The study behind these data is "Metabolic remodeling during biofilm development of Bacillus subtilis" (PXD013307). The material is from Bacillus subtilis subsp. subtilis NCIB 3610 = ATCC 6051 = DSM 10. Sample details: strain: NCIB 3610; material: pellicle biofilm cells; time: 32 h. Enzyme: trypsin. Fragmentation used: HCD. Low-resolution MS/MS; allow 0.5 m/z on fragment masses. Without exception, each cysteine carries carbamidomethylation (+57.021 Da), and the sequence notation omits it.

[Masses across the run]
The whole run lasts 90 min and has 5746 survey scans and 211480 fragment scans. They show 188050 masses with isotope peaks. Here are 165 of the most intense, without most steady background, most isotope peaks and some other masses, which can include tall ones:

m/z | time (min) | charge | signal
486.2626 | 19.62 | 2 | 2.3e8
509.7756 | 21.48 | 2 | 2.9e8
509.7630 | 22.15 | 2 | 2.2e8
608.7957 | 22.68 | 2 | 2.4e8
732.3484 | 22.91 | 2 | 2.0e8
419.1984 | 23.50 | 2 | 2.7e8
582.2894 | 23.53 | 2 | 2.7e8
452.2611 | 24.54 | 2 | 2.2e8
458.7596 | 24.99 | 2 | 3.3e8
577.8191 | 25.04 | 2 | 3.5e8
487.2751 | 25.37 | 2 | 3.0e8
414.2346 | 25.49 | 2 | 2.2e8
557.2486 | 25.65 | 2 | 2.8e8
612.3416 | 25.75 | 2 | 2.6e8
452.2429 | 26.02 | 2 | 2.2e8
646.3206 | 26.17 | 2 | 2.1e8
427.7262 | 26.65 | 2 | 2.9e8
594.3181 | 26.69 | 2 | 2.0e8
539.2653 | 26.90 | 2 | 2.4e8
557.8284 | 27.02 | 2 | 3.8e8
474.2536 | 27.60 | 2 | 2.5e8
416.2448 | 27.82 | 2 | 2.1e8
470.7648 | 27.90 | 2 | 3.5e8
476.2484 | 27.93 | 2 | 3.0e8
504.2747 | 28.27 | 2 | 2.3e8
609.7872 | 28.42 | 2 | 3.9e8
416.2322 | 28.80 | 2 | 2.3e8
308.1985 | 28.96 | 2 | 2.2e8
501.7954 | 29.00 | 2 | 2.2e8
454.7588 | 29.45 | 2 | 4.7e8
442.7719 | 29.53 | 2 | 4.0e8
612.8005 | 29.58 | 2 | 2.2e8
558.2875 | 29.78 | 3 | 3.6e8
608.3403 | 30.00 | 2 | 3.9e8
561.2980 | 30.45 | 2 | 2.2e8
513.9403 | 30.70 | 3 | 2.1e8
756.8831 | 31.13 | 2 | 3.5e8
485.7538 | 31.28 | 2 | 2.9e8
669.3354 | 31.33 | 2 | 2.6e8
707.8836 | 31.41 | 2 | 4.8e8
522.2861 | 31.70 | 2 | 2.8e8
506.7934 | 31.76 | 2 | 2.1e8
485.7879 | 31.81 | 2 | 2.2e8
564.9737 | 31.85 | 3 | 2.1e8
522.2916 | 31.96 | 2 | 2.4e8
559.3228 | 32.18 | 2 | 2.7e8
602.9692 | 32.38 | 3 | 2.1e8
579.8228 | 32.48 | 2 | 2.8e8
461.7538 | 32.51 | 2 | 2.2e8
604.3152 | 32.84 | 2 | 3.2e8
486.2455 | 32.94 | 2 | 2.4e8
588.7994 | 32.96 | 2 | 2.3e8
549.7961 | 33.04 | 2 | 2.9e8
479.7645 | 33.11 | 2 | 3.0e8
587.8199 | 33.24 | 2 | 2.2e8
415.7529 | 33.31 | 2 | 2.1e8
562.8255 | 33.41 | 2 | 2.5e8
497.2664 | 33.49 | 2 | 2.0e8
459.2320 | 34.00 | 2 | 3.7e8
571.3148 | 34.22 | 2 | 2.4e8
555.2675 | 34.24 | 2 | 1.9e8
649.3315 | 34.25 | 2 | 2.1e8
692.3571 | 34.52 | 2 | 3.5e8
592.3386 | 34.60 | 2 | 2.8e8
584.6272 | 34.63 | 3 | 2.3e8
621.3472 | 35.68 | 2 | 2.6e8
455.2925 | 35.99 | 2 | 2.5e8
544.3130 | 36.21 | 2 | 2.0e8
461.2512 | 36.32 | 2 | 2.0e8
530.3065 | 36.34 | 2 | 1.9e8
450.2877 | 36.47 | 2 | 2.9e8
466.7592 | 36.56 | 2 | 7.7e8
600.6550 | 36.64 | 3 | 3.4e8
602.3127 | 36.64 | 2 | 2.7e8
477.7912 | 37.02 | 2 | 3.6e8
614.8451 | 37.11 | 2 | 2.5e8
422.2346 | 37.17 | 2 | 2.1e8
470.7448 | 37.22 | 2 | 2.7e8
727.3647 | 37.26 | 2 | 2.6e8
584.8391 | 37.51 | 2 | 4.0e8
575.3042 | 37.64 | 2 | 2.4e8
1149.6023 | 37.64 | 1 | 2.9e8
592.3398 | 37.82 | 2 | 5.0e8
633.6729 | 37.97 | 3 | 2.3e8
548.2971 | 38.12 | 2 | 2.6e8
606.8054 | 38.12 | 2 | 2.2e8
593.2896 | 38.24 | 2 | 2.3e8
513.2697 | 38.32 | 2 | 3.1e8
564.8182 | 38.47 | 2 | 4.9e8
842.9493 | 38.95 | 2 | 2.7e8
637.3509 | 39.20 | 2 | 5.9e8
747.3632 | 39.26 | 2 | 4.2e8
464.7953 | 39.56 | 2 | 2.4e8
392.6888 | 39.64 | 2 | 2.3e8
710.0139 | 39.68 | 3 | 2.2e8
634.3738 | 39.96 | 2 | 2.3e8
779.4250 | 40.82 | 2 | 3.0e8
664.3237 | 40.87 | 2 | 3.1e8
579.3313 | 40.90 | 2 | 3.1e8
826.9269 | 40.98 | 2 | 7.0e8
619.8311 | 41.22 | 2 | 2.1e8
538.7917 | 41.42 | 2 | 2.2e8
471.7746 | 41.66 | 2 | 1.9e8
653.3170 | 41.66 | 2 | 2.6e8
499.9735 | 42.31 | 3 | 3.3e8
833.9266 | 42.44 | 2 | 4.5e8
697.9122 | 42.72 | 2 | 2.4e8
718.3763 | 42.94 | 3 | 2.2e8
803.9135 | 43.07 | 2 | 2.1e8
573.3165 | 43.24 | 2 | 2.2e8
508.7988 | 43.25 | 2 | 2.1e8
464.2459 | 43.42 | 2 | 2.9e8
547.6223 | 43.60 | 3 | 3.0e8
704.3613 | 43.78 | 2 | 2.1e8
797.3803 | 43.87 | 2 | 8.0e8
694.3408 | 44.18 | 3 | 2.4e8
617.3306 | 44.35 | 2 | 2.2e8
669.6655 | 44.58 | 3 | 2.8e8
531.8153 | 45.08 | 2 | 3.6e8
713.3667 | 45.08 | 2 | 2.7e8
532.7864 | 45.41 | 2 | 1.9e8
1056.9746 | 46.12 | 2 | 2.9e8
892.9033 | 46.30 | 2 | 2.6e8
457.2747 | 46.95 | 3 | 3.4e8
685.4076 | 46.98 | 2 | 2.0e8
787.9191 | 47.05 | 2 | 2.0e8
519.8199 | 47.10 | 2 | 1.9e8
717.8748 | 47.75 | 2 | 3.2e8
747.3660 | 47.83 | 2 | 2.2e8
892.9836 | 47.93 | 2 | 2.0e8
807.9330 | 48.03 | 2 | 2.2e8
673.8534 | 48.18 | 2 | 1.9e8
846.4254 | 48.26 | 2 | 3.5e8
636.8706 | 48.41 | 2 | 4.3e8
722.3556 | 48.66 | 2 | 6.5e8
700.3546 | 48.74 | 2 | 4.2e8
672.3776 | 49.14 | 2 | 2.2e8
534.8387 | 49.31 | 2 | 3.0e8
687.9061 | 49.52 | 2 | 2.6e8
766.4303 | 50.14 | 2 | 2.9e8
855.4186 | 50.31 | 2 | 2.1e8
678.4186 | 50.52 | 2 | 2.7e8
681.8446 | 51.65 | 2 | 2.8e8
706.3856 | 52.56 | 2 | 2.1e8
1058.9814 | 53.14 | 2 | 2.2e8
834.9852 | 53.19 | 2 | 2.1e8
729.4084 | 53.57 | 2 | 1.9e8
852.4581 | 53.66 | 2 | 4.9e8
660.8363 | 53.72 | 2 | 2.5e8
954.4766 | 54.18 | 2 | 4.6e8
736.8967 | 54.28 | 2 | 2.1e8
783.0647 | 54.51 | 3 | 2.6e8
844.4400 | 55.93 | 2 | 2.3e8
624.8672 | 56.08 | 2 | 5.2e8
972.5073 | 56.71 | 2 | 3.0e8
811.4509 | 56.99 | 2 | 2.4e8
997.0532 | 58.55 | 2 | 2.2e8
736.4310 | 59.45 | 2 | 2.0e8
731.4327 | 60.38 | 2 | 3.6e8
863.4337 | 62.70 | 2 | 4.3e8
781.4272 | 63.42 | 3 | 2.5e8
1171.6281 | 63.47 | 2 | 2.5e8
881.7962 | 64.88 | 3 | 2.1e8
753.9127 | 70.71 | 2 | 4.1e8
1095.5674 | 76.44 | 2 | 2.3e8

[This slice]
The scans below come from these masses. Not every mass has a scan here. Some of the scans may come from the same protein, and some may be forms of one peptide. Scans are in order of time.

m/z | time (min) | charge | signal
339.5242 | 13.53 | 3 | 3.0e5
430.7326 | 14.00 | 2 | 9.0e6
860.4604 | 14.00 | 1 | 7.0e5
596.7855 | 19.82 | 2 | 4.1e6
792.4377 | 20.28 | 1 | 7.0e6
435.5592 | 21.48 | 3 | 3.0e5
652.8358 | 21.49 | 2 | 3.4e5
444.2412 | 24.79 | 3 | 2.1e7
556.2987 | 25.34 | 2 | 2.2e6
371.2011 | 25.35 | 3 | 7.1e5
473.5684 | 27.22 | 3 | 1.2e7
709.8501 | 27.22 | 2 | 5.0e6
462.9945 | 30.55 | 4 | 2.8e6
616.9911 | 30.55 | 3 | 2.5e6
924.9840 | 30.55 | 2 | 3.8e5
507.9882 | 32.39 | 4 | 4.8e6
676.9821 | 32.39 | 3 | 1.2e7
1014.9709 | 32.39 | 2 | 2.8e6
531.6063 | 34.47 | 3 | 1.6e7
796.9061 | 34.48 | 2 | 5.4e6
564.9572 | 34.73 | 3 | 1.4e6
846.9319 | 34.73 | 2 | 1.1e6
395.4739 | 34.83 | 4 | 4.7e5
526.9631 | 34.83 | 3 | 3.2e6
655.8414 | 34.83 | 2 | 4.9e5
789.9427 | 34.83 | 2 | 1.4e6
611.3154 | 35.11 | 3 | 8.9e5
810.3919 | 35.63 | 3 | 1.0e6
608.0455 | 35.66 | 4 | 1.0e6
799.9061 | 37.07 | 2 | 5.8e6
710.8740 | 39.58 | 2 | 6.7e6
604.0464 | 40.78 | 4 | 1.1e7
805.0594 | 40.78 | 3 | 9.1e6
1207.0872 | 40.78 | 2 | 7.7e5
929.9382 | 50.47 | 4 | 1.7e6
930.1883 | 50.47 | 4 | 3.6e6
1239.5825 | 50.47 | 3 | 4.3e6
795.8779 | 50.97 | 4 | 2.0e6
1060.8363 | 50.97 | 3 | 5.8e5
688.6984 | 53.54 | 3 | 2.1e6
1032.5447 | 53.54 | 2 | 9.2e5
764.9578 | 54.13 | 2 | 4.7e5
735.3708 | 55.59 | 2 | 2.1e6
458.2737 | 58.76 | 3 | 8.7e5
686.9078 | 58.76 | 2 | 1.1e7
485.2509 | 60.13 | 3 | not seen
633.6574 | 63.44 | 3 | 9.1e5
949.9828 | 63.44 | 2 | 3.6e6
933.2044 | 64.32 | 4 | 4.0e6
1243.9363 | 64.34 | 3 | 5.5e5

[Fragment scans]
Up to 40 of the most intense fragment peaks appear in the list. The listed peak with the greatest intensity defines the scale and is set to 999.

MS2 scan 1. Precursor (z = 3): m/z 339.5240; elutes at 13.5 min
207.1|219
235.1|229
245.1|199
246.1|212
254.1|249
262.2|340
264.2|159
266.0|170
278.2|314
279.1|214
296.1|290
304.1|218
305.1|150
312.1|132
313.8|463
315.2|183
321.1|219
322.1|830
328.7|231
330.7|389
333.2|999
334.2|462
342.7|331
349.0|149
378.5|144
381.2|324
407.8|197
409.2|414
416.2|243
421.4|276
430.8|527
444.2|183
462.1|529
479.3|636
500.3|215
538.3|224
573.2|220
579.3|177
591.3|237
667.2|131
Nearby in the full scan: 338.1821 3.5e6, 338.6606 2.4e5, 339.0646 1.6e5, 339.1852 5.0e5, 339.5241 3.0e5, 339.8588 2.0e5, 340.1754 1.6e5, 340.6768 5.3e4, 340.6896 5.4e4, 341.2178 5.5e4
Interpreted peaks:
262.2: y2 +SR
333.2: y3 +A
462.1: y4 +E
591.3: y5 +E
430.8: y7 2+ +RI
278.2: b4 2+
342.7: b5 2+ +E
378.5: b6 2+ +A
315.2: y3-H2O
296.1: y5 2+ or b2-NH3
Potential peptides:
#1 RRIEEASR: confident, 99%
Source protein: Uncharacterized protein YxjG (yxjG, P42318)

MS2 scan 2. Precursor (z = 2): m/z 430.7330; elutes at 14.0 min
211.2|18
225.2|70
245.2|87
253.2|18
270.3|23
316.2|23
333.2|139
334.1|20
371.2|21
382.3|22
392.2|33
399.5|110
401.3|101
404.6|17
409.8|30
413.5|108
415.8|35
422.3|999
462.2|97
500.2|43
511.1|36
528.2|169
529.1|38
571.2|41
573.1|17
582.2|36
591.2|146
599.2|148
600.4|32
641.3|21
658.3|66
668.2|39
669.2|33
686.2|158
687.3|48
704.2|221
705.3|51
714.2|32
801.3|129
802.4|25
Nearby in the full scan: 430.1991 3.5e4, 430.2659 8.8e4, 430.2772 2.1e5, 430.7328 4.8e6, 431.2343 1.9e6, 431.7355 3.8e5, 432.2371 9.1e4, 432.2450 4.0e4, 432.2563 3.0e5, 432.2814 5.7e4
Against scan 1, this peptide measures about 156.10 Da lighter. Recurring here: scan 1's y3, y4 and y5.
Interpreted peaks:
333.2: y3 +ASR
462.2: y4 +E
591.2: y5 +E
704.2: y6 +I
528.2: b4
599.2: b5 +A
686.2: b6 +S
316.2: y3-NH3
382.3: b3-NH3
511.1: b4-NH3
582.2: b5-NH3
668.2: b6-H2O
371.2: a3
500.2: a4
571.2: a5
658.3: a6
529.1: b4 isotope
600.4: b5 isotope
705.3: y6 isotope
Potential peptides:
#1 RIEEASR: confident, 99%
Source protein: Uncharacterized protein YxjG (yxjG, P42318)

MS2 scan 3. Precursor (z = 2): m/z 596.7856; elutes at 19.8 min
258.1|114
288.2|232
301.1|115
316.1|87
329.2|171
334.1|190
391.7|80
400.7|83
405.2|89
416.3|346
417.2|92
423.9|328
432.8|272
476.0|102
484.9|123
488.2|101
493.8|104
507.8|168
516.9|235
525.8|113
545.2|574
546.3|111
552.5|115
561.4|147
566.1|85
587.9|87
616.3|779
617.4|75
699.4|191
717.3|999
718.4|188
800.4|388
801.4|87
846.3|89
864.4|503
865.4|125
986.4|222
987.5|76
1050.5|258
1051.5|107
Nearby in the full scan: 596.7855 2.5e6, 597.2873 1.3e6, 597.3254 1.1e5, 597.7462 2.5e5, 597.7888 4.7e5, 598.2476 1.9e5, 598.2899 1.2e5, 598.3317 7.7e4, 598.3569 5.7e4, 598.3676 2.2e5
Interpreted peaks:
288.2: y2 +LR
416.3: y3 +Q
545.2: y4 +E
616.3: y5 +A
717.3: y6 +T
864.4: y7 +M(+15.99)
432.8: y7 2+
1050.5: y9 +GE
525.8: y9 2+
561.4: y10 2+ +A
329.2: b4
476.0: b5 +M(+15.99)
699.4: y6-H2O
423.9: y7-H2O 2+
301.1: a4
587.9: prec-H2O 2+
417.2: y3 isotope
546.3: y4 isotope
617.4: y5 isotope
718.4: y6 isotope
865.4: y7 isotope
1051.5: y9 isotope
Potential peptides:
#1 AAGEM(+15.99)TAEQLR: confident, 99%
Source protein: Uncharacterized protein YxjG (yxjG, P42318) (or a close relative)

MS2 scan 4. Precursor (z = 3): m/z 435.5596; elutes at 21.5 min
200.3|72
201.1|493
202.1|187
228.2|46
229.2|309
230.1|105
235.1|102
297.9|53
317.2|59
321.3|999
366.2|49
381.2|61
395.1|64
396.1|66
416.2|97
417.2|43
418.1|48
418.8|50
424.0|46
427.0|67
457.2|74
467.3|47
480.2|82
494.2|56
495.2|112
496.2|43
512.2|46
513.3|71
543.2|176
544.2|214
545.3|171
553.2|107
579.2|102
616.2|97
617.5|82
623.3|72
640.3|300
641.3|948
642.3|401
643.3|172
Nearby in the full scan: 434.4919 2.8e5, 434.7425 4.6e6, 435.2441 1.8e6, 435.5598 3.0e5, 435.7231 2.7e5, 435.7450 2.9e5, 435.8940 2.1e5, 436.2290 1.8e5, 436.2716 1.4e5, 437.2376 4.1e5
Against scan 3, the neutral mass is about 112.10 Da heavier. The peaks in common include scan 3's y3, y4 and y5.
Interpreted peaks:
416.2: y3 +QLR
545.3: y4 +E
616.2: y5 +A
553.2: y10 2+
457.2: b5
229.2: b5 2+
480.2: y8-H2O 2+
544.2: y10-H2O 2+
Potential peptides:
#1 KAAGEMTAEQLR: fairly confident, 90%
Source protein: Uncharacterized protein YxjG (yxjG, P42318) (or a close relative)

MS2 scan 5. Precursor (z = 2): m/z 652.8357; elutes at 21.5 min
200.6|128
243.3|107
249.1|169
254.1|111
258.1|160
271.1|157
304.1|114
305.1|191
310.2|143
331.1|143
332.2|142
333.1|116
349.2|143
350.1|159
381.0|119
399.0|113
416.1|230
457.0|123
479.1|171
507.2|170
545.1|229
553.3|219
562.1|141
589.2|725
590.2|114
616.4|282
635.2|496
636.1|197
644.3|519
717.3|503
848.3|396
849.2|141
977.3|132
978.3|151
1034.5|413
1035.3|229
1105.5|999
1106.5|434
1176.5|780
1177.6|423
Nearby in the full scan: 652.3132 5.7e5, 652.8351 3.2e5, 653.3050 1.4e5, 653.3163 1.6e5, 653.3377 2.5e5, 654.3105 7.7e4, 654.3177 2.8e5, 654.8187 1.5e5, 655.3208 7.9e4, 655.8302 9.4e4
The same neutral mass as scan 4, in a different charge state and at about the same time. Shared peaks include that scan's b5, y3, y4, y5 and y10 2+.
Interpreted peaks:
416.1: y3 +QLR
545.1: y4 +E
616.4: y5 +A
717.3: y6 +T
848.3: y7 +M
977.3: y8 +E
1034.5: y9 +G
1105.5: y10 +A
553.3: y10 2+
1176.5: y11 +A
589.2: y11 2+
271.1: b3 +KAA
457.0: b5 +GE
350.1: y6-H2O 2+
254.1: b3-NH3
310.2: b4-H2O
644.3: prec-H2O 2+
849.2: y7 isotope
1035.3: y9 isotope
1106.5: y10 isotope
1177.6: y11 isotope
Potential peptides:
#1 KAAGEMTAEQLR: confident, 99%
Source protein: Uncharacterized protein YxjG (yxjG, P42318) (or a close relative)

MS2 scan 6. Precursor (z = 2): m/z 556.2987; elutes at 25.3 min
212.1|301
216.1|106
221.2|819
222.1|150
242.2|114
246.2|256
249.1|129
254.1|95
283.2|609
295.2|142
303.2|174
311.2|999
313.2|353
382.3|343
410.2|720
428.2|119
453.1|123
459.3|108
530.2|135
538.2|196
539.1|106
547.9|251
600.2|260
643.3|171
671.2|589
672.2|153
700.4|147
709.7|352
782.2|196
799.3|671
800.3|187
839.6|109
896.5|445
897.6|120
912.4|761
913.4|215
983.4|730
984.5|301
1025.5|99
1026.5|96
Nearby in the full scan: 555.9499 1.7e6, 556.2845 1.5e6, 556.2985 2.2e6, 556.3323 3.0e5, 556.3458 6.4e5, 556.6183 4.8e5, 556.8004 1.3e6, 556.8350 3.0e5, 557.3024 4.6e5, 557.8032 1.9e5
Interpreted peaks:
453.1: y3 +YDR
600.2: y4 +F
671.2: y5 +A
799.3: y6 +Q
912.4: y7 +I
983.4: y8 +A
313.2: b3 +KAI
221.2: b4 2+ +Q
295.2: b3-H2O
672.2: y5 isotope
800.3: y6 isotope
913.4: y7 isotope
984.5: y8 isotope
Potential peptides:
#1 KAIQAFYDR: confident, 99%
Source protein: Uncharacterized protein YxjG (yxjG, P42318)

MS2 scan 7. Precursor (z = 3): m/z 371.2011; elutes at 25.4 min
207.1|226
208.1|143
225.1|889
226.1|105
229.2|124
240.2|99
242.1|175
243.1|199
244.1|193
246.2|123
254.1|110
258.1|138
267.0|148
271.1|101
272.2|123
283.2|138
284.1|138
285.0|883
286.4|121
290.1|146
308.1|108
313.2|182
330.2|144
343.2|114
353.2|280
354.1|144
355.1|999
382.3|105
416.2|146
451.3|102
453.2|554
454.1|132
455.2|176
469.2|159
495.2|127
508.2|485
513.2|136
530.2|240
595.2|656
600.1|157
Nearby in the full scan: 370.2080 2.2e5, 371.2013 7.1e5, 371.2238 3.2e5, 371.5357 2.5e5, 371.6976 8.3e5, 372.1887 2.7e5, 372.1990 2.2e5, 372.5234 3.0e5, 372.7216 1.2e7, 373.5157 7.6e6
Same neutral mass as scan 6, at another charge and at about the same time. The peaks in common include that scan's b3, y3 and y4.
Interpreted peaks:
290.1: y2 +DR
453.2: y3 +Y
600.1: y4 +F
313.2: b3 +KAI
330.2: b6 2+ +QAF
469.2: b8 2+ +YD
454.1: y3 isotope
Potential peptides:
#1 KAIQAFYDR: fairly confident, 95%
Source protein: Uncharacterized protein YxjG (yxjG, P42318)

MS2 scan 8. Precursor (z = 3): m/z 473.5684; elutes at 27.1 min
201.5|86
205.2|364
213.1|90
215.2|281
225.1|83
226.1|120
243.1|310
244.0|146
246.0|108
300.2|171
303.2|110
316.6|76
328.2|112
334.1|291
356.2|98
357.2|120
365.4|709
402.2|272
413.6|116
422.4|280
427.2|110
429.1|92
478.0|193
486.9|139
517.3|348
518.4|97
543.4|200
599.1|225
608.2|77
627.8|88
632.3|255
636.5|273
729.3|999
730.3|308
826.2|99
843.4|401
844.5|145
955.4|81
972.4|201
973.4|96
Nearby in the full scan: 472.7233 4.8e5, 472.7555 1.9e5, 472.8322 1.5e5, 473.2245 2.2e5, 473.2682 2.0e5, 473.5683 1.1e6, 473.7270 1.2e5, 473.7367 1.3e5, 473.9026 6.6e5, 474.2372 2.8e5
Interpreted peaks:
303.2: y2 +KR
402.2: y3 +V
517.3: y4 +D
632.3: y5 +D
316.6: y5 2+
729.3: y6 +P
365.4: y6 2+
843.4: y7 +N
422.4: y7 2+
972.4: y8 +E
486.9: y8 2+
543.4: y9 2+ +L
608.2: y10 2+ +E
636.5: y11 2+ +G
205.2: b2 +FG
334.1: b3 +E
955.4: y8-NH3
429.1: b4-H2O
518.4: y4 isotope
730.3: y6 isotope
844.5: y7 isotope
973.4: y8 isotope
Potential peptides:
#1 FGELENPDDVKR: confident, 99%
Source protein: Uncharacterized protein YxjG (yxjG, P42318)

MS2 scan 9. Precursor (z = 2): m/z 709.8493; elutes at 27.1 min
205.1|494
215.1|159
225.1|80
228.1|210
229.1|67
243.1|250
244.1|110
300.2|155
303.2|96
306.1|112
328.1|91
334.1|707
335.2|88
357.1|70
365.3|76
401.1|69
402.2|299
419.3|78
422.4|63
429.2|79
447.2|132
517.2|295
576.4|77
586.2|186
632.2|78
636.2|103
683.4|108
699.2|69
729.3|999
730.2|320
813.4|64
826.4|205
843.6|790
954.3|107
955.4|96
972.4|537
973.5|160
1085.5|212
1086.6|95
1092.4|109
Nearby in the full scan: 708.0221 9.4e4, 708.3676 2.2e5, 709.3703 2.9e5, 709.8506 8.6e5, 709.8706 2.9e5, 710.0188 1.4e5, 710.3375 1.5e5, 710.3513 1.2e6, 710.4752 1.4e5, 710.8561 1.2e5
Same neutral mass as scan 8, in a different charge state and at about the same time. Shared peaks include scan 8's y4, y5, y6, y6 2+, y7, y7 2+, y8 and y11 2+.
Interpreted peaks:
303.2: y2 +KR
402.2: y3 +V
517.2: y4 +D
632.2: y5 +D
729.3: y6 +P
365.3: y6 2+
843.6: y7 +N
422.4: y7 2+
972.4: y8 +E
1085.5: y9 +L
636.2: y11 2+ +GE
205.1: b2 +FG
334.1: b3 +E
447.2: b4 +L
576.4: b5 +E
826.4: y7-NH3
429.2: b4-H2O
306.1: a3
419.3: a4
730.2: y6 isotope
973.5: y8 isotope
1086.6: y9 isotope
Potential peptides:
#1 FGELENPDDVKR: confident, 99%
Source protein: Uncharacterized protein YxjG (yxjG, P42318)

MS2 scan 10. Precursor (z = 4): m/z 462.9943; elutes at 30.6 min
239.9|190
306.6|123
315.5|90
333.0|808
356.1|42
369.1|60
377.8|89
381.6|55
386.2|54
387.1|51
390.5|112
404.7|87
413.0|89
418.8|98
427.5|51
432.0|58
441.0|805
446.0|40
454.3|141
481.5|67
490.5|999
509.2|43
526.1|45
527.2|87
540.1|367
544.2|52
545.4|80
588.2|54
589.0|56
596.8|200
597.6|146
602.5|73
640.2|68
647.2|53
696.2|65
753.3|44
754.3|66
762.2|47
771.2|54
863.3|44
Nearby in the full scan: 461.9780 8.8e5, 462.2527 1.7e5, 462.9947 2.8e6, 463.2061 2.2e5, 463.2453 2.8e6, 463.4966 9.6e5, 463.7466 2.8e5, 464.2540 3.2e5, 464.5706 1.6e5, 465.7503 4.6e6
Interpreted peaks:
239.9: y3 2+ +FRR
333.0: y5 2+ +GE
390.5: y6 2+ +D
441.0: y7 2+ +T
490.5: y8 2+ +V
540.1: y9 2+ +V
596.8: y10 2+ +N
386.2: b3 +QKE
544.2: b5 +TG
771.2: b7 +LN
369.1: b3-NH3
754.3: b7-NH3
Potential peptides:
#1 QKETGLNVVTDGEFRR: confident, 99%
Source protein: Uncharacterized protein YxjG (yxjG, P42318)

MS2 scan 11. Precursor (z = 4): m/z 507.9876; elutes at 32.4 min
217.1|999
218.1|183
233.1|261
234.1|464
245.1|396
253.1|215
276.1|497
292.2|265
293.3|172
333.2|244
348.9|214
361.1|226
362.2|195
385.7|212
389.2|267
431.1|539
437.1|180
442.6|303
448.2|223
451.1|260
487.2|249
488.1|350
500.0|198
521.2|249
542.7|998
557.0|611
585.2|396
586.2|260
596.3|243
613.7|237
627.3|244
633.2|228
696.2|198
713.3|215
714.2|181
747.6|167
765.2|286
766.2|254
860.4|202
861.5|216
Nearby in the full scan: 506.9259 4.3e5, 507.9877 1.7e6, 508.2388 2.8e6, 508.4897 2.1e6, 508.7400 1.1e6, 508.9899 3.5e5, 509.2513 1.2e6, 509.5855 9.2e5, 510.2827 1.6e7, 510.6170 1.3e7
Interpreted peaks:
234.1: y2 +SK
333.2: y3 +V
448.2: y4 +D
713.3: y6 +QH
860.4: y7 +F
487.2: y8 2+ +L
747.6: y12 2+
245.1: b2 +DE
765.2: b6
217.1: a2
585.2: y5 or b9 2+
Potential peptides:
#1 DEYKNDYQLFQHDVSK: confident, 99%
Source protein: Uncharacterized protein YxjG (yxjG, P42318)

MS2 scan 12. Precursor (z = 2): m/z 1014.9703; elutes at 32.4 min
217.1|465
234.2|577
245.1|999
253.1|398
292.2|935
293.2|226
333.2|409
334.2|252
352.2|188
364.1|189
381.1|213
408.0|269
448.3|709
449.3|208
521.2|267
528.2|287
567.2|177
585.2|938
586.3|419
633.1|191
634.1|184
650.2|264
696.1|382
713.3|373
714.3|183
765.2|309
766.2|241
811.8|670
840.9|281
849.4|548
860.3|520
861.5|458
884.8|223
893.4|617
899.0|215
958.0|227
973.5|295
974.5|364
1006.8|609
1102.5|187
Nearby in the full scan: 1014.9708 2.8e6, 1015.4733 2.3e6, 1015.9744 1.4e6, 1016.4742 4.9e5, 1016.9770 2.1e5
Same neutral mass as scan 11, in a different charge state and at about the same time. Shared peaks include scan 11's b2, b6, y2, y3, y4, y6 and y7.
Interpreted peaks:
234.2: y2 +SK
333.2: y3 +V
448.3: y4 +D
585.2: y5 +H
713.3: y6 +Q
860.3: y7 +F
973.5: y8 +L
811.8: y13 2+
893.4: y14 2+ +Y
958.0: y15 2+ +E
245.1: b2 +DE
408.0: b3 +Y
650.2: b5 +KN
765.2: b6 +D
567.2: y5-H2O
217.1: a2
633.1: b5-NH3 or y10 2+
449.3: y4 isotope
586.3: y5 isotope
714.3: y6 isotope
Potential peptides:
#1 DEYKNDYQLFQHDVSK: confident, 99%
Source protein: Uncharacterized protein YxjG (yxjG, P42318)

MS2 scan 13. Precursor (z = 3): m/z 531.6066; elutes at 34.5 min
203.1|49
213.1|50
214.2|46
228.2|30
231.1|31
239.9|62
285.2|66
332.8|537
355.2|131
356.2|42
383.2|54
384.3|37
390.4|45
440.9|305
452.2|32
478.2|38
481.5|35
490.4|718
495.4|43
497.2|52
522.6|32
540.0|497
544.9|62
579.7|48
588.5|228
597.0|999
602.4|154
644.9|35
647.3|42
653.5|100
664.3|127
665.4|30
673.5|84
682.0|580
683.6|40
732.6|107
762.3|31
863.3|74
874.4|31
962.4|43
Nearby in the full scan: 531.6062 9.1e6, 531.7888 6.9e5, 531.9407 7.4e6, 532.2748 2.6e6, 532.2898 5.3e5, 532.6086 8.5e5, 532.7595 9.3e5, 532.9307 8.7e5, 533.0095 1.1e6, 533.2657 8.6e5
Compared with scan 10, the neutral mass is about 256.15 Da lighter. Recurring here: scan 10's y3 2+, y5 2+, y6 2+, y7 2+, y8 2+, y9 2+ and y10 2+.
Interpreted peaks:
478.2: y3 +FRR
239.9: y3 2+
664.3: y5 +GE
332.8: y5 2+
390.4: y6 2+ +D
440.9: y7 2+ +T
490.4: y8 2+ +V
540.0: y9 2+ +V
597.0: y10 2+ +N
653.5: y11 2+ +L
682.0: y12 2+ +G
732.6: y13 2+ +T
231.1: b2 +ET
647.3: y5-NH3
762.3: y6-NH3
213.1: b2-H2O
383.2: b4-H2O
497.2: b5-H2O
203.1: a2
665.4: y5 isotope
Potential peptides:
#1 ETGLNVVTDGEFRR: confident, 99%
Source protein: Uncharacterized protein YxjG (yxjG, P42318)

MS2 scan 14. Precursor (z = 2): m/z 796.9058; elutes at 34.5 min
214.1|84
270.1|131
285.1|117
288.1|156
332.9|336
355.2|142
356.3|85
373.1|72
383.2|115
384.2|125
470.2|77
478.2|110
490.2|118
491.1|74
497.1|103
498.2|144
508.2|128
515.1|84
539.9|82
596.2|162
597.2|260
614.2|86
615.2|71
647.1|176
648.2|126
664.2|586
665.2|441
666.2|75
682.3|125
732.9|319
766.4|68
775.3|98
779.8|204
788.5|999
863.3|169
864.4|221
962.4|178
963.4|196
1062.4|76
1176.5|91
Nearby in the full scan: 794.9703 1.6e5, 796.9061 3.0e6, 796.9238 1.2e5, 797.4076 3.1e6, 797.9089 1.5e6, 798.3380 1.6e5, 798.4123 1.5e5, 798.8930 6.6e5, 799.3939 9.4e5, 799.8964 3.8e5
Same neutral mass as scan 13, in a different charge state and at about the same time. The peaks in common include that scan's y3, y5, y8 2+ and y9 2+.
Interpreted peaks:
478.2: y3 +FRR
664.2: y5 +GE
490.2: y8 2+ +VTD
539.9: y9 2+ +V
288.1: b3 +ETG
515.1: b5 +LN
614.2: b6 +V
647.1: y5-NH3
863.3: y7-NH3
962.4: y8-NH3
270.1: b3-H2O
383.2: b4-H2O
497.1: b5-H2O
498.2: b5-NH3
596.2: b6-H2O
597.2: b6-NH3
373.1: a4
Potential peptides:
#1 ETGLNVVTDGEFRR: confident, 99%
Source protein: Uncharacterized protein YxjG (yxjG, P42318)

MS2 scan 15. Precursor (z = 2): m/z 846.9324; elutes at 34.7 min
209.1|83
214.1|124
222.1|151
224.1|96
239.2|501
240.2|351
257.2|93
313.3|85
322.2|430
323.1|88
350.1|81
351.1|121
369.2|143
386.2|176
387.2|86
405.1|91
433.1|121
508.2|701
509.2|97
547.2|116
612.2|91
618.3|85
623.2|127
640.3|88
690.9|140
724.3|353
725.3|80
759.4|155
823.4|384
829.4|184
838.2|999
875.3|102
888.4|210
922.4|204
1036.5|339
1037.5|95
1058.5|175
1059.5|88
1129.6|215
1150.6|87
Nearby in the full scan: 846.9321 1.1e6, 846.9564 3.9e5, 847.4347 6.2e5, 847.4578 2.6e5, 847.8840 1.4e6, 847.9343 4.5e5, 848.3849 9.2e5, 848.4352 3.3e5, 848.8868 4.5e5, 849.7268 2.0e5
Interpreted peaks:
322.2: y2 +FR
508.2: y4 +GE
623.2: y5 +D
724.3: y6 +T
823.4: y7 +V
922.4: y8 +V
1036.5: y9 +N
257.2: b2 +QK
386.2: b3 +E
433.1: y3-H2O
239.2: b2-H2O
369.2: b3-NH3
640.3: b6-NH3
838.2: prec-H2O 2+
509.2: y4 isotope
725.3: y6 isotope
1037.5: y9 isotope
Potential peptides:
#1 QKETGLNVVTDGEFR: confident, 99%
Source protein: Uncharacterized protein YxjG (yxjG, P42318)

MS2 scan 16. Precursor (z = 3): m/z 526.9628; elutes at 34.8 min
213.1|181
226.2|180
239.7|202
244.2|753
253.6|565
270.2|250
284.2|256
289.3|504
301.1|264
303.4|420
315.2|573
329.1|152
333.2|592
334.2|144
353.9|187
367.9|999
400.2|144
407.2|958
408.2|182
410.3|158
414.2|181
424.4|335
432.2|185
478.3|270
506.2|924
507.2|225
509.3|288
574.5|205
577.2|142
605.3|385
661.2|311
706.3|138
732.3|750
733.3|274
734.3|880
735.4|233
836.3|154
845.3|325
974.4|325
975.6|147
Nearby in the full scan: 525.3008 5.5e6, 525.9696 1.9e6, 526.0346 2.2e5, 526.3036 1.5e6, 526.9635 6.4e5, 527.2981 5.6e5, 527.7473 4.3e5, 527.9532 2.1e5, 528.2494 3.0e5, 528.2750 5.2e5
Interpreted peaks:
333.2: y2 +WK
432.2: y3 +V
661.2: y5 +ND
732.3: y6 +A
845.3: y7 +I
974.4: y8 +E
270.2: b2 +LR
407.2: b3 +H
506.2: b4 +V
253.6: b4 2+
605.3: b5 +V
303.4: b5 2+
734.3: b6 +E
367.9: b6 2+
424.4: b7 2+ +I
574.5: b10 2+ +AND
315.2: y2-H2O
414.2: y3-H2O or y7-H2O 2+
478.3: b12 3+ or a4
408.2: b3 isotope
507.2: b4 isotope
735.4: b6 isotope
975.6: y8 isotope
Potential peptides:
#1 LRHVVEIANDVWK: confident, 99%
Source protein: Uncharacterized protein YxjG (yxjG, P42318)

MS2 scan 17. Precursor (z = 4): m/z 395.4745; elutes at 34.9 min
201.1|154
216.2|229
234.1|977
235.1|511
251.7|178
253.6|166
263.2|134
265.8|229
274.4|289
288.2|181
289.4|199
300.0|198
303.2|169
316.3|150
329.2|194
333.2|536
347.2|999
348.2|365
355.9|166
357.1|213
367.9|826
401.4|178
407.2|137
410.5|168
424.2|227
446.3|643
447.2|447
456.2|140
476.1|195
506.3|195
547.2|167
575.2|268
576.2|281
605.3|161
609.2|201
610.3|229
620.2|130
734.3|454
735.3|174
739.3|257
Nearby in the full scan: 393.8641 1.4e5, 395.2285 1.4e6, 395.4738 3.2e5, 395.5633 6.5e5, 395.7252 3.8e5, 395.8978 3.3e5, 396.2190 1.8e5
The same neutral mass as scan 16, in a different charge state and at about the same time. Shared peaks include that scan's b4, b4 2+, b5, b5 2+, b6, b6 2+, b7 2+ and y2.
Interpreted peaks:
333.2: y2 +WK
547.2: y4 +DV
407.2: b3 +LRH
506.3: b4 +V
253.6: b4 2+
605.3: b5 +V
303.2: b5 2+
734.3: b6 +E
367.9: b6 2+
424.2: b7 2+ +I
735.3: b6 isotope
Potential peptides:
#1 LRHVVEIANDVWK: confident, 99%
Source protein: Uncharacterized protein YxjG (yxjG, P42318)

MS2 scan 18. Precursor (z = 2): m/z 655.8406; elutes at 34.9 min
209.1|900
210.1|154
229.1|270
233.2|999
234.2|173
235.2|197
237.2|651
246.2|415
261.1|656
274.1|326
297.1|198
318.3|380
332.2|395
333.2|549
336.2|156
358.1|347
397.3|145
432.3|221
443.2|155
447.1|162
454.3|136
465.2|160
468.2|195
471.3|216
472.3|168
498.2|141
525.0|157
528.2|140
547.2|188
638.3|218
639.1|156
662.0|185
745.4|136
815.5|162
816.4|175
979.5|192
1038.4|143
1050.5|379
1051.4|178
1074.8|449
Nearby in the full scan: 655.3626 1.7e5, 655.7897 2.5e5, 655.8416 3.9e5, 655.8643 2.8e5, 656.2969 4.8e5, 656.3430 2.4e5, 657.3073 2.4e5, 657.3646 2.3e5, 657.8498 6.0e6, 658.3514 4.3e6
Interpreted peaks:
333.2: y2 +WK
432.3: y3 +V
547.2: y4 +D
332.2: y5 2+ +N(+0.98)
1074.8: y9
237.2: b2 +HV
336.2: b3 +V
465.2: b4 +E
318.3: b3-H2O
447.1: b4-H2O
209.1: a2
Potential peptides:
#1 HVVEIAN(+0.98)DVWK: confident, 98%
Source protein: Uncharacterized protein YxjG (yxjG, P42318)

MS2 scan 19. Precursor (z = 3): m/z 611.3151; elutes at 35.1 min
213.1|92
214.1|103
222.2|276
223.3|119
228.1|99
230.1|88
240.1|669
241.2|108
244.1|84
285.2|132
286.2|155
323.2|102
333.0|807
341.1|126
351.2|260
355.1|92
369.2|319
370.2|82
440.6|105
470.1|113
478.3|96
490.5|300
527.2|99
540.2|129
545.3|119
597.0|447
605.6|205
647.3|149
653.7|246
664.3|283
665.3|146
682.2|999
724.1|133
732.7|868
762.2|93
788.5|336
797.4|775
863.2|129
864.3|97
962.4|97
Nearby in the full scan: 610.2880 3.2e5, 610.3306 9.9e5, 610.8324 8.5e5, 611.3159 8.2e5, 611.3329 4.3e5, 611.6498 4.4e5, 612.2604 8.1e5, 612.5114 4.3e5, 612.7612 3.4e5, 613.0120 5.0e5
Relative to scan 10, the neutral mass is about 17.02 Da lighter. The peaks in common include that scan's y5 2+, y8 2+, y9 2+ and y10 2+. Moved by the same mass: that scan's b3 to 369.2.
Interpreted peaks:
478.3: y3 +FRR
664.3: y5 +GE
333.0: y5 2+
490.5: y8 2+ +VTD
540.2: y9 2+ +V
597.0: y10 2+ +N
653.7: y11 2+ +L
682.2: y12 2+ +G
732.7: y13 2+ +T
797.4: y14 2+ +E
240.1: b2 +(-17.03)-QK
369.2: b3 +E
470.1: b4 +T
647.3: y5-NH3
762.2: y6-NH3
351.2: b3-H2O
341.1: a3
527.2: b5 or b10 2+
605.6: prec-H2O 3+
370.2: b3 isotope
665.3: y5 isotope
Potential peptides:
#1 (-17.03)-QKETGLNVVTDGEFRR: confident, 99%
Source protein: Uncharacterized protein YxjG (yxjG, P42318)

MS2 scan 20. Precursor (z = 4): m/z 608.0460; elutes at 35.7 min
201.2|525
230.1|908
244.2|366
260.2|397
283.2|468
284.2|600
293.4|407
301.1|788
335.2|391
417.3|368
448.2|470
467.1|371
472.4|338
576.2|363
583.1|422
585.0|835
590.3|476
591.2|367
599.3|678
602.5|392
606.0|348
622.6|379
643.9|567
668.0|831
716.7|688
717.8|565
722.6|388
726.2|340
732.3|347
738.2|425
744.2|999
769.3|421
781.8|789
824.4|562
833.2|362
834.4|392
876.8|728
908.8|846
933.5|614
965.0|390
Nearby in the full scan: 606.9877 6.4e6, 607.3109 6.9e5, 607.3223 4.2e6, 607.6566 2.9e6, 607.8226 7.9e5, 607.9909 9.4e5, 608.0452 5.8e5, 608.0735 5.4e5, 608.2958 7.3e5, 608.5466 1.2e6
Interpreted peaks:
335.2: y2 +CR
448.2: y3 +I
732.3: y5 +M(+15.99)H
833.2: y6 +T
908.8: y15 2+
965.0: y16 2+ +I
643.9: y16 3+
201.2: b2 +SI
585.0: y4 or b11 2+
Potential peptides:
#1 SINDAIADRPDDLTVTM(+15.99)HICR: confident, 99%
Source protein: Uncharacterized protein YxjG (yxjG, P42318)

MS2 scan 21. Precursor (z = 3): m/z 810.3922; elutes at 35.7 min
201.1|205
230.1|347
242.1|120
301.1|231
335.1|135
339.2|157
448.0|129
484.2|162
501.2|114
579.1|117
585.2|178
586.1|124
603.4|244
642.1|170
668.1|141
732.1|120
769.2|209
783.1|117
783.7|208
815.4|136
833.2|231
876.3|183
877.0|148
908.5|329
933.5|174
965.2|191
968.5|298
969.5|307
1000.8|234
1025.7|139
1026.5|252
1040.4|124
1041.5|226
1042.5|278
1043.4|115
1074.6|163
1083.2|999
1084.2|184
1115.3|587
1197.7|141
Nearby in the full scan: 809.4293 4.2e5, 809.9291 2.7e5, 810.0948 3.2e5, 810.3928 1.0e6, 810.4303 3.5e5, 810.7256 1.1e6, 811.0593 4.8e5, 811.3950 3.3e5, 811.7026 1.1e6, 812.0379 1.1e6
The same neutral mass as scan 20, at another charge and at about the same time. Recurring here: scan 20's b2, y2, y3, y5, y6, y15 2+ and y16 2+.
Interpreted peaks:
335.1: y2 +CR
448.0: y3 +I
585.2: y4 +H
732.1: y5 +M(+15.99)
833.2: y6 +T
815.4: y13 2+
908.5: y15 2+ +AD
965.2: y16 2+ +I
1000.8: y17 2+ +A
1115.3: y19 2+ +ND
201.1: b2 +SI
501.2: b5 +NDA
642.1: b12 2+
484.2: b5-NH3
668.1: b7-NH3
Potential peptides:
#1 SINDAIADRPDDLTVTM(+15.99)HICR: confident, 99%
Source protein: Uncharacterized protein YxjG (yxjG, P42318)

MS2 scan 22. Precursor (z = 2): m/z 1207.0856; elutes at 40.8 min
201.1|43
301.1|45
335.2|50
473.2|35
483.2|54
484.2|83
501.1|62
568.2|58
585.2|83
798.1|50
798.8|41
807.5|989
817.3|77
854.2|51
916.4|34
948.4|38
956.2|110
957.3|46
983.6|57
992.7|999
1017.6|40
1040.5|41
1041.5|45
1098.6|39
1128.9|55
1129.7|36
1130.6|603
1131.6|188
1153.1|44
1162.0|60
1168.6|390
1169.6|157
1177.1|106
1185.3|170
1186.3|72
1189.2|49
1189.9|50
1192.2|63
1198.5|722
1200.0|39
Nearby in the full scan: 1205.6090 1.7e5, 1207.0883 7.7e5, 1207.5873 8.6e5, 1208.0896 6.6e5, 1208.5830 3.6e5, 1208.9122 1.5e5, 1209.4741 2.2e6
Against scan 21, this peptide measures about 16.00 Da lighter. Recurring here: scan 21's b2, b5, y2 and y4. Moved by the same mass, divided by the ion's charge: scan 21's y6 to 817.3, y13 2+ to 807.5, y17 2+ to 992.7.
Interpreted peaks:
335.2: y2 +CR
585.2: y4 +HI
817.3: y6 +TM
916.4: y7 +V
1017.6: y8 +T
1130.6: y9 +L
807.5: y13 2+
992.7: y17 2+
201.1: b2 +SI
501.1: b5 +NDA
956.2: b9
1168.6: b11 +PD
568.2: y4-NH3
483.2: b5-H2O
484.2: b5-NH3
473.2: a5
957.3: b9 isotope
1131.6: y9 isotope
1169.6: b11 isotope
Potential peptides:
#1 SINDAIADRPDDLTVTMHICR: confident, 99%
Source protein: Uncharacterized protein YxjG (yxjG, P42318)

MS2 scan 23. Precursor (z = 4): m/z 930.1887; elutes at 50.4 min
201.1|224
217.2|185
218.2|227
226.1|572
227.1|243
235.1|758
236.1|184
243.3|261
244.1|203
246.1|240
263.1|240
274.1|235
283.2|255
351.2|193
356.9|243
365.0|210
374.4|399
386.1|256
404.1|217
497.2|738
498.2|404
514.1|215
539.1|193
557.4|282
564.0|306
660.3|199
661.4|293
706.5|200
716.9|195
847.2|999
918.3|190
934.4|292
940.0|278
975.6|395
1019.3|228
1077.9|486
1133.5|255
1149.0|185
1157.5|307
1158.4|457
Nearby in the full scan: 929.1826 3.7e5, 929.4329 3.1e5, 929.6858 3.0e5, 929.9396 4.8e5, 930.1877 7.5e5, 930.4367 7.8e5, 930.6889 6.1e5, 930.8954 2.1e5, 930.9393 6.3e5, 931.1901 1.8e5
Interpreted peaks:
218.2: y2 +AK
404.1: y3 +W
660.3: y5 +QQ
918.3: y7 +EE
1019.3: y8 +T
716.9: y12 2+
940.0: y16 2+
975.6: y17 2+ +A
1077.9: y19 2+ +GF
1157.5: y20 2+ +C
847.2: y22 3+ +PQ
263.1: b2 +YV
706.5: b6
201.1: y2-NH3
235.1: a2
Potential peptides:
#1 YVSLDQLCLSPQCGFASTEEGN(+0.98)KLTEEQQWAK: leaning, 70%
Source protein: Uncharacterized protein YxjG (yxjG, P42318), if the peptide is right

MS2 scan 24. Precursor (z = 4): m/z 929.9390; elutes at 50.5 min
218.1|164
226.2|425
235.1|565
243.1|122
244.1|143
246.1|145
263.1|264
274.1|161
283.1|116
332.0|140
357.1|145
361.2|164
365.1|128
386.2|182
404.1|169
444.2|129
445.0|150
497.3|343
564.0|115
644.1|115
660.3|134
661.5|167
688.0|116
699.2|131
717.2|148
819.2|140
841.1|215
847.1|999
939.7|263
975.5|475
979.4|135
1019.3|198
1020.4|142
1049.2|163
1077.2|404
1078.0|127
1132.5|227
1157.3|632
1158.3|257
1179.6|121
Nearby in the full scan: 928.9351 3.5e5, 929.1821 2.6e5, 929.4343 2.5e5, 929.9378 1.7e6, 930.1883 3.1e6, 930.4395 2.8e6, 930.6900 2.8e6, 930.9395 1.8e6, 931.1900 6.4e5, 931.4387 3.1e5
Interpreted peaks:
218.1: y2 +AK
404.1: y3 +W
660.3: y5 +QQ
1019.3: y8 +TEE
1132.5: y9 +L
688.0: y11 2+ +NK
939.7: y16 2+
1077.2: y19 2+ +GFA
1157.3: y20 2+ +C
847.1: y22 3+ +PQ
263.1: b2 +YV
979.4: b8
1179.6: b10 +LS
386.2: y3-H2O
332.0: b3-H2O
235.1: a2
1020.4: y8 isotope
Potential peptides:
#1 YVSLDQLCLSPQCGFASTEEGNKLTEEQQWAK: fairly confident, 90%
Source protein: Uncharacterized protein YxjG (yxjG, P42318)

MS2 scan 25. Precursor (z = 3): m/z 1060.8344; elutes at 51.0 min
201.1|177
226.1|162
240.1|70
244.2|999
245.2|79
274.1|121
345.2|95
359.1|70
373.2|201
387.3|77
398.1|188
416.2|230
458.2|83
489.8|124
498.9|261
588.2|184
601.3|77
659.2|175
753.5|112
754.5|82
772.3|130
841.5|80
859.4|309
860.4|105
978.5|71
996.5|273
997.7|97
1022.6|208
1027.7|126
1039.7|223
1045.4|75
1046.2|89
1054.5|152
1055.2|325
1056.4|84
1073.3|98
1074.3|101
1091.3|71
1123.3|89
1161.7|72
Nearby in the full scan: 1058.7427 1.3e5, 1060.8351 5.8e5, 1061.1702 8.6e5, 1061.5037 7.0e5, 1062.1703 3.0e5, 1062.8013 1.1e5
Interpreted peaks:
244.2: y2 +PK
345.2: y3 +T
416.2: y4 +A
588.2: y6 +GD
772.3: y8 +IA
859.4: y9 +S
996.5: y10 +H
498.9: y10 2+
1054.5: y19 2+
1123.3: y20 2+ +H
201.1: b2 +VT
373.2: b4 +GD
601.3: b6 +ID
1073.3: b10
1161.7: b20 2+
226.1: y2-H2O
398.1: y4-H2O
978.5: y10-H2O
240.1: b3-H2O
458.2: a5
659.2: y7 or b12 2+
1027.7: b18-H2O 2+ or y28 3+
860.4: y9 isotope
997.7: y10 isotope
Potential peptides:
#1 VTGDIDFSTHPM(+15.99)LEDYSFLHSIAGDATPK: confident, 99%
Source protein: Uncharacterized protein YxjG (yxjG, P42318)

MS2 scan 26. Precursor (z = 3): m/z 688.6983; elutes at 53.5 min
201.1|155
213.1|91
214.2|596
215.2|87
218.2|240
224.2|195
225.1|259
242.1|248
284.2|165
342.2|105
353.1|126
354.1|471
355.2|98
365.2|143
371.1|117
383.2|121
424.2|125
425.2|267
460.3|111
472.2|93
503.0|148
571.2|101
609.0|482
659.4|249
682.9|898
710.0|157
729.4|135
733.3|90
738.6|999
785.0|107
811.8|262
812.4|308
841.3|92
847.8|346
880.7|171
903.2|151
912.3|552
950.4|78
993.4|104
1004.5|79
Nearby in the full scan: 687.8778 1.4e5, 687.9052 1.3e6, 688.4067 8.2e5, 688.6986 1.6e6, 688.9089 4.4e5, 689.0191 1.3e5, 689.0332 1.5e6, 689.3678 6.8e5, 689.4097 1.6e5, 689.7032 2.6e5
Interpreted peaks:
218.2: y2 +AK
365.2: y3 +F
1004.5: y8
503.0: y8 2+
609.0: y10 2+ +PD
659.4: y11 2+ +T
710.0: y12 2+ +T
738.6: y13 2+ +G
811.8: y14 2+ +F
847.8: y15 2+ +A
912.3: y16 2+ +E
242.1: b2 +QI
371.1: b3 +E
201.1: y2-NH3
460.3: y4-H2O
903.2: y16-H2O 2+
224.2: b2-H2O
225.1: b2-NH3
353.1: b3-H2O
354.1: b3-NH3
424.2: b4-H2O
425.2: b4-NH3
571.2: b5-H2O
785.0: b14-H2O 2+
950.4: b17-H2O 2+
214.2: a2
682.9: prec-H2O 3+
355.2: b3-NH3 isotope
Potential peptides:
#1 QIEAFGTTPDELRQLFAK: confident, 99%
Source protein: Uncharacterized protein YxjG (yxjG, P42318)

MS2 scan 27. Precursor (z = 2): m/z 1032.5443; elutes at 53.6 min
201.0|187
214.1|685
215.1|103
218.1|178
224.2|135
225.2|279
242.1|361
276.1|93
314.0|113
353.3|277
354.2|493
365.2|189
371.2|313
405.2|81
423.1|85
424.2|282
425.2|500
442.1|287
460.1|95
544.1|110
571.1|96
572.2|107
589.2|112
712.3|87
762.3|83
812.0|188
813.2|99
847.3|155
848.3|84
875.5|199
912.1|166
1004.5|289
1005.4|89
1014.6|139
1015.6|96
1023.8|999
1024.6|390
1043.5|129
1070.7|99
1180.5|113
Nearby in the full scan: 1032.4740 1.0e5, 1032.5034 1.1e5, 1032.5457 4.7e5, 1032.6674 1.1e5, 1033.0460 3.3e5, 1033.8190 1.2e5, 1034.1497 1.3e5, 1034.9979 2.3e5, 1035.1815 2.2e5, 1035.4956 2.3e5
The same neutral mass as scan 26, in a different charge state and at about the same time. Shared peaks include that scan's b2, b3, y2, y3, y8, y14 2+ and y16 2+.
Interpreted peaks:
218.1: y2 +AK
365.2: y3 +F
762.3: y6 +RQL
875.5: y7 +L
1004.5: y8 +E
812.0: y14 2+
912.1: y16 2+ +EA
242.1: b2 +QI
371.2: b3 +E
442.1: b4 +A
589.2: b5 +F
224.2: b2-H2O
225.2: b2-NH3
353.3: b3-H2O
354.2: b3-NH3
424.2: b4-H2O
425.2: b4-NH3
1043.5: b10-NH3
214.1: a2
1023.8: prec-H2O 2+
1005.4: y8 isotope
Potential peptides:
#1 QIEAFGTTPDELRQLFAK: confident, 99%
Source protein: Uncharacterized protein YxjG (yxjG, P42318)

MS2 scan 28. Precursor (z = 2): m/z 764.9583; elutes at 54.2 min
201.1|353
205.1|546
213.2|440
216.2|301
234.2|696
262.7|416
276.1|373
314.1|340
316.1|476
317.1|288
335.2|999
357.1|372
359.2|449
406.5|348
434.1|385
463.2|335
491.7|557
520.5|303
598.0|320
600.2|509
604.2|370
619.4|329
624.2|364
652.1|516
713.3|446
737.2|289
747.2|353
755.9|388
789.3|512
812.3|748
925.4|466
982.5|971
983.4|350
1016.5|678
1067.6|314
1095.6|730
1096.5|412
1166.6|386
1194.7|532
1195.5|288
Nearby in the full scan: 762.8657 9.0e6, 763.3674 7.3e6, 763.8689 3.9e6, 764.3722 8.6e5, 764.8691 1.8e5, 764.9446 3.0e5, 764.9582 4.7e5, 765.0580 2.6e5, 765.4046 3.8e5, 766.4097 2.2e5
Interpreted peaks:
234.2: y2 +SK
335.2: y3 +T
434.1: y4 +V
604.2: y6 +GL
600.2: b5
713.3: b6 +L
812.3: b7 +V
925.4: b8 +L
982.5: b9 +G
1095.6: b10 +L
1194.7: b11 +V
216.2: a2
359.2: b3 or y7 2+
755.9: prec-H2O 2+
983.4: b9 isotope
1096.5: b10 isotope
1195.5: b11 isotope
Potential peptides:
#1 RSDLQLVLGLVTSK: confident, 99%
Source protein: Uncharacterized protein YxjG (yxjG, P42318)

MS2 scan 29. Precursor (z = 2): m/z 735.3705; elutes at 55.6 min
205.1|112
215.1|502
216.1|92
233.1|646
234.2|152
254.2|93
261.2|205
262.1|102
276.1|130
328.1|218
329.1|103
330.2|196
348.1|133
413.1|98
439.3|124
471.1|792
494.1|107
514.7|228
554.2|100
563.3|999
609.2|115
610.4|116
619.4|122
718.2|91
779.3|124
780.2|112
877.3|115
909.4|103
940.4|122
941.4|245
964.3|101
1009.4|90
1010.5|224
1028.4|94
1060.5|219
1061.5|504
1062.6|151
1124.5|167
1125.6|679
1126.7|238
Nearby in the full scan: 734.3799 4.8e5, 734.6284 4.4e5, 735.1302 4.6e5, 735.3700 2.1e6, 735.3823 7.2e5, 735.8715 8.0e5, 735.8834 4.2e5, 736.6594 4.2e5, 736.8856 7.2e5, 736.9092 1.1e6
Interpreted peaks:
940.4: y7
471.1: y7 2+
1124.5: y9 +PS
563.3: y9 2+
619.4: y10 2+ +I
233.1: b2 +MT
1009.4: y8-H2O
1010.5: y8-NH3
215.1: b2-H2O
328.1: b3-H2O
609.2: b6-H2O
205.1: a2
Potential peptides:
#1 MTIPSPNM(+15.99)LFFR: fairly confident, 90%
Source protein: Uncharacterized protein YxjG (yxjG, P42318)

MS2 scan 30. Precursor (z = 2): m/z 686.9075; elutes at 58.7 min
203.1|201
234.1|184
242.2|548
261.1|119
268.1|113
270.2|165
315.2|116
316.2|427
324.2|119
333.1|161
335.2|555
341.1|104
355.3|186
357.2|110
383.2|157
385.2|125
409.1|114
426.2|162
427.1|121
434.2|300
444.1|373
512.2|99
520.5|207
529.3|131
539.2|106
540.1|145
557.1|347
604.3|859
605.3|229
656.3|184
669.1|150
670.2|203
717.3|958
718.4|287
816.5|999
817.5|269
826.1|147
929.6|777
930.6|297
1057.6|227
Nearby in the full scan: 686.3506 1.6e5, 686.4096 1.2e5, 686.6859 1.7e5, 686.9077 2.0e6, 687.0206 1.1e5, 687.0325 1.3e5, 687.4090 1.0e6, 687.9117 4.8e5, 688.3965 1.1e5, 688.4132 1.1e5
Relative to scan 28, this peptide measures about 156.10 Da lighter. Shared peaks include that scan's y2, y3, y4 and y6. Shifted by that mass: that scan's b5 to 444.1 (b4 here), b6 to 557.1 (b5 here), b7 to 656.3 (b6 here).
Interpreted peaks:
234.1: y2 +SK
335.2: y3 +T
434.2: y4 +V
604.3: y6 +GL
717.3: y7 +L
816.5: y8 +V
929.6: y9 +L
1057.6: y10 +Q
203.1: b2 +SD
316.2: b3 +L
444.1: b4 +Q
557.1: b5 +L
656.3: b6 +V
520.5: y10-H2O 2+
426.2: b4-H2O
539.2: b5-H2O
540.1: b5-NH3
605.3: y6 isotope
718.4: y7 isotope
817.5: y8 isotope
930.6: y9 isotope
Potential peptides:
#1 SDLQLVLGLVTSK: confident, 99%
Source protein: Uncharacterized protein YxjG (yxjG, P42318)

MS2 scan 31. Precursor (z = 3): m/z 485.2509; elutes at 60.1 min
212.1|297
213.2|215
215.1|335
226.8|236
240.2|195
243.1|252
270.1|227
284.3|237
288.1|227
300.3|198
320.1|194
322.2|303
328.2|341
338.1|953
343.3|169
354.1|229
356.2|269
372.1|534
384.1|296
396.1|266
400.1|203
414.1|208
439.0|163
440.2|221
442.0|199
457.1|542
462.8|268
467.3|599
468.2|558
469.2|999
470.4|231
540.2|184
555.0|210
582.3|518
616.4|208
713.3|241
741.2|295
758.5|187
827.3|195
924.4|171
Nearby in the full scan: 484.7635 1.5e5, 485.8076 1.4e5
Relative to scan 29, this peptide measures about 16.00 Da lighter. Shifted by that mass, divided by the ion's charge: scan 29's y7 to 924.4, y7 2+ to 462.8, y9 2+ to 555.0.
Interpreted peaks:
322.2: y2 +FR
469.2: y3 +F
582.3: y4 +L
713.3: y5 +M
827.3: y6 +N
414.1: y6 2+
924.4: y7 +P
462.8: y7 2+
555.0: y9 2+ +PS
741.2: b7
215.1: b2-H2O
328.2: b3-H2O
470.4: y3 isotope
Potential peptides:
#1 MTIPSPNMLFFR: confident, 99%
Source protein: Uncharacterized protein YxjG (yxjG, P42318)

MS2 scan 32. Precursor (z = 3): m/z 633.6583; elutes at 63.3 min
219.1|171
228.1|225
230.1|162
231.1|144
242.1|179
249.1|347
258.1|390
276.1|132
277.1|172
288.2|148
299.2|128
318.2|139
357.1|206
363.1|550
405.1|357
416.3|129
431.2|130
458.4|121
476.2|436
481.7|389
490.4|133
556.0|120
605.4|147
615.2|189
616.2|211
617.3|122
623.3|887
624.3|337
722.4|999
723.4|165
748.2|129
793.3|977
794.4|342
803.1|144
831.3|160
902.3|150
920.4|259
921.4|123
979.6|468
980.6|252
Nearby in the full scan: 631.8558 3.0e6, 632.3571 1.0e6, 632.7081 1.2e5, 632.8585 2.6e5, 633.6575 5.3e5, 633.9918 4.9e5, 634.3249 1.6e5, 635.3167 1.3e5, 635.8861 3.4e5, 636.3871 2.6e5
Interpreted peaks:
276.1: y2 +EK
363.1: y3 +S
476.2: y4 +L
623.3: y5 +F
722.4: y6 +V
793.3: y7 +A
979.6: y8 +W
490.4: y8 2+
277.1: b2 +YL
405.1: b3 +Q
920.4: b8
258.1: y2-H2O
615.2: b5-H2O
616.2: b5-NH3
831.3: b7-H2O
902.3: b8-H2O
249.1: a2
605.4: y5-H2O or a5
748.2: b6 or y13 2+
624.3: y5 isotope
723.4: y6 isotope
794.4: y7 isotope
921.4: b8 isotope
980.6: y8 isotope
Potential peptides:
#1 YLQLDDTAWAVFLSEK: confident, 99%
Source protein: Uncharacterized protein YxjG (yxjG, P42318)

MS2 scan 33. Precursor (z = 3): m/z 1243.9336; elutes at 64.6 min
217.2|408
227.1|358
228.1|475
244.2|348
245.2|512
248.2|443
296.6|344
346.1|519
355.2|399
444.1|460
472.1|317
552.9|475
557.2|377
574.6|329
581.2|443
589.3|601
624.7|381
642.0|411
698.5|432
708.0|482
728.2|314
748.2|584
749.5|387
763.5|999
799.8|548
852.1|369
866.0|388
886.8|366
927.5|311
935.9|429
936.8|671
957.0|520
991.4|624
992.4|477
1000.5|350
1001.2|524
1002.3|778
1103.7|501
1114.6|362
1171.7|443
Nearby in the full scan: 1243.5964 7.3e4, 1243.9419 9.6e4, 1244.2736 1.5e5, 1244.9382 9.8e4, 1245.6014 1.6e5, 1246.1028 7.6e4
Interpreted peaks:
248.2: y2 +TK
589.3: y5 +NVQ
1114.6: y9
1171.7: y10 +G
935.9: y16 2+
624.7: y16 3+
1000.5: y17 2+ +E
444.1: b3 +AWW
581.2: b4 +H
728.2: b5 +F
866.0: b14 2+
Potential peptides:
#1 AWWHFDFLENLDGVEPFTPEQGIQFHNVQTK: fairly confident, 90%
Source protein: Uncharacterized protein YxjG (yxjG, P42318)

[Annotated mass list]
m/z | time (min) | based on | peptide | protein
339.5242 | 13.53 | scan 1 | RRIEEASR | yxjG
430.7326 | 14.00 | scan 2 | RIEEASR | yxjG
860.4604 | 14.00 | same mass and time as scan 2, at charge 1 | RIEEASR | yxjG
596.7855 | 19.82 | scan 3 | AAGEM(+15.99)TAEQLR | yxjG (or a close relative)
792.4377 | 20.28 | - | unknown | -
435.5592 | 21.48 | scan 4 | KAAGEMTAEQLR | yxjG (or a close relative)
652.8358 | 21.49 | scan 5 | KAAGEMTAEQLR | yxjG (or a close relative)
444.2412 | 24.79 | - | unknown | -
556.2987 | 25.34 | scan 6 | KAIQAFYDR | yxjG
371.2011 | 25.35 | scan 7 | KAIQAFYDR | yxjG
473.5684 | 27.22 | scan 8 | FGELENPDDVKR | yxjG
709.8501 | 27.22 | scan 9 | FGELENPDDVKR | yxjG
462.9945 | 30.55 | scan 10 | QKETGLNVVTDGEFRR | yxjG
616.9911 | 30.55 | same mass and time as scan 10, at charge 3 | QKETGLNVVTDGEFRR | yxjG
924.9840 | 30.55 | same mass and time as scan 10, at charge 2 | QKETGLNVVTDGEFRR | yxjG
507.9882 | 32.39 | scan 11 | DEYKNDYQLFQHDVSK | yxjG
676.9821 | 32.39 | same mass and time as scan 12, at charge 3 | DEYKNDYQLFQHDVSK | yxjG
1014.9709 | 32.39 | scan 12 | DEYKNDYQLFQHDVSK | yxjG
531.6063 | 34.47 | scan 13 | ETGLNVVTDGEFRR | yxjG
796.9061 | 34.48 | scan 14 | ETGLNVVTDGEFRR | yxjG
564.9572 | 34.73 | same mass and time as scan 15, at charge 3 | QKETGLNVVTDGEFR | yxjG
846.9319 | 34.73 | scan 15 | QKETGLNVVTDGEFR | yxjG
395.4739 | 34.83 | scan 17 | LRHVVEIANDVWK | yxjG
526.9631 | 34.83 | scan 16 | LRHVVEIANDVWK | yxjG
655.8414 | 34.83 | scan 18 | HVVEIAN(+0.98)DVWK | yxjG
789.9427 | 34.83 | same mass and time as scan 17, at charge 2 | LRHVVEIANDVWK | yxjG
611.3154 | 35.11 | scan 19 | (-17.03)-QKETGLNVVTDGEFRR | yxjG
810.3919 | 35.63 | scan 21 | SINDAIADRPDDLTVTM(+15.99)HICR | yxjG
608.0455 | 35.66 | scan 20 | SINDAIADRPDDLTVTM(+15.99)HICR | yxjG
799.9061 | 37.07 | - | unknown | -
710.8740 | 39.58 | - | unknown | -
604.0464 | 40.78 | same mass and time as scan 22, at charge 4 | SINDAIADRPDDLTVTMHICR | yxjG
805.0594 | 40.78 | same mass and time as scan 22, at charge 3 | SINDAIADRPDDLTVTMHICR | yxjG
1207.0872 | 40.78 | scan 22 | SINDAIADRPDDLTVTMHICR | yxjG
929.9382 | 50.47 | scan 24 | YVSLDQLCLSPQCGFASTEEGNKLTEEQQWAK | yxjG
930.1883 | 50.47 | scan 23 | YVSLDQLCLSPQCGFASTEEGN(+0.98)KLTEEQQWAK (uncertain) | yxjG, if the peptide is right
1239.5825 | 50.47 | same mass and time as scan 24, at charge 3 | YVSLDQLCLSPQCGFASTEEGNKLTEEQQWAK | yxjG
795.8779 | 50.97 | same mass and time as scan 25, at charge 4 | VTGDIDFSTHPM(+15.99)LEDYSFLHSIAGDATPK | yxjG
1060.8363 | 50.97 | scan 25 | VTGDIDFSTHPM(+15.99)LEDYSFLHSIAGDATPK | yxjG
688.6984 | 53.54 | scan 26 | QIEAFGTTPDELRQLFAK | yxjG
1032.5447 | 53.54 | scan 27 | QIEAFGTTPDELRQLFAK | yxjG
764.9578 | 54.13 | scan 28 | RSDLQLVLGLVTSK | yxjG
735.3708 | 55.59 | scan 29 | MTIPSPNM(+15.99)LFFR | yxjG
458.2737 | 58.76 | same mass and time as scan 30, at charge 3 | SDLQLVLGLVTSK | yxjG
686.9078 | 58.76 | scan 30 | SDLQLVLGLVTSK | yxjG
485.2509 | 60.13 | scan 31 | MTIPSPNMLFFR | yxjG
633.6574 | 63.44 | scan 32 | YLQLDDTAWAVFLSEK | yxjG
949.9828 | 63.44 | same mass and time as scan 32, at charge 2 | YLQLDDTAWAVFLSEK | yxjG
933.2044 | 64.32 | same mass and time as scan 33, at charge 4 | AWWHFDFLENLDGVEPFTPEQGIQFHNVQTK | yxjG
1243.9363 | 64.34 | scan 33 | AWWHFDFLENLDGVEPFTPEQGIQFHNVQTK | yxjG

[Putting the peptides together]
- Scans 1, 2, 3, 4, 5, 6, 7, 8, 9, 10, 11, 12, 13, 14, 15, 16, 17, 18, 19, 20, 21, 22, 24, 25, 26, 27, 28, 29, 30, 31, 32 and 33: 21 peptides of Uncharacterized protein YxjG (yxjG, P42318). These scans cover residues 41-52, 66-112, 118-158, 164-179, 183-191, 195-210, 214-252 and 301-378 of its 378 residues. 2 of the peptides could also come from a close relative. Scan 23 may belong here too.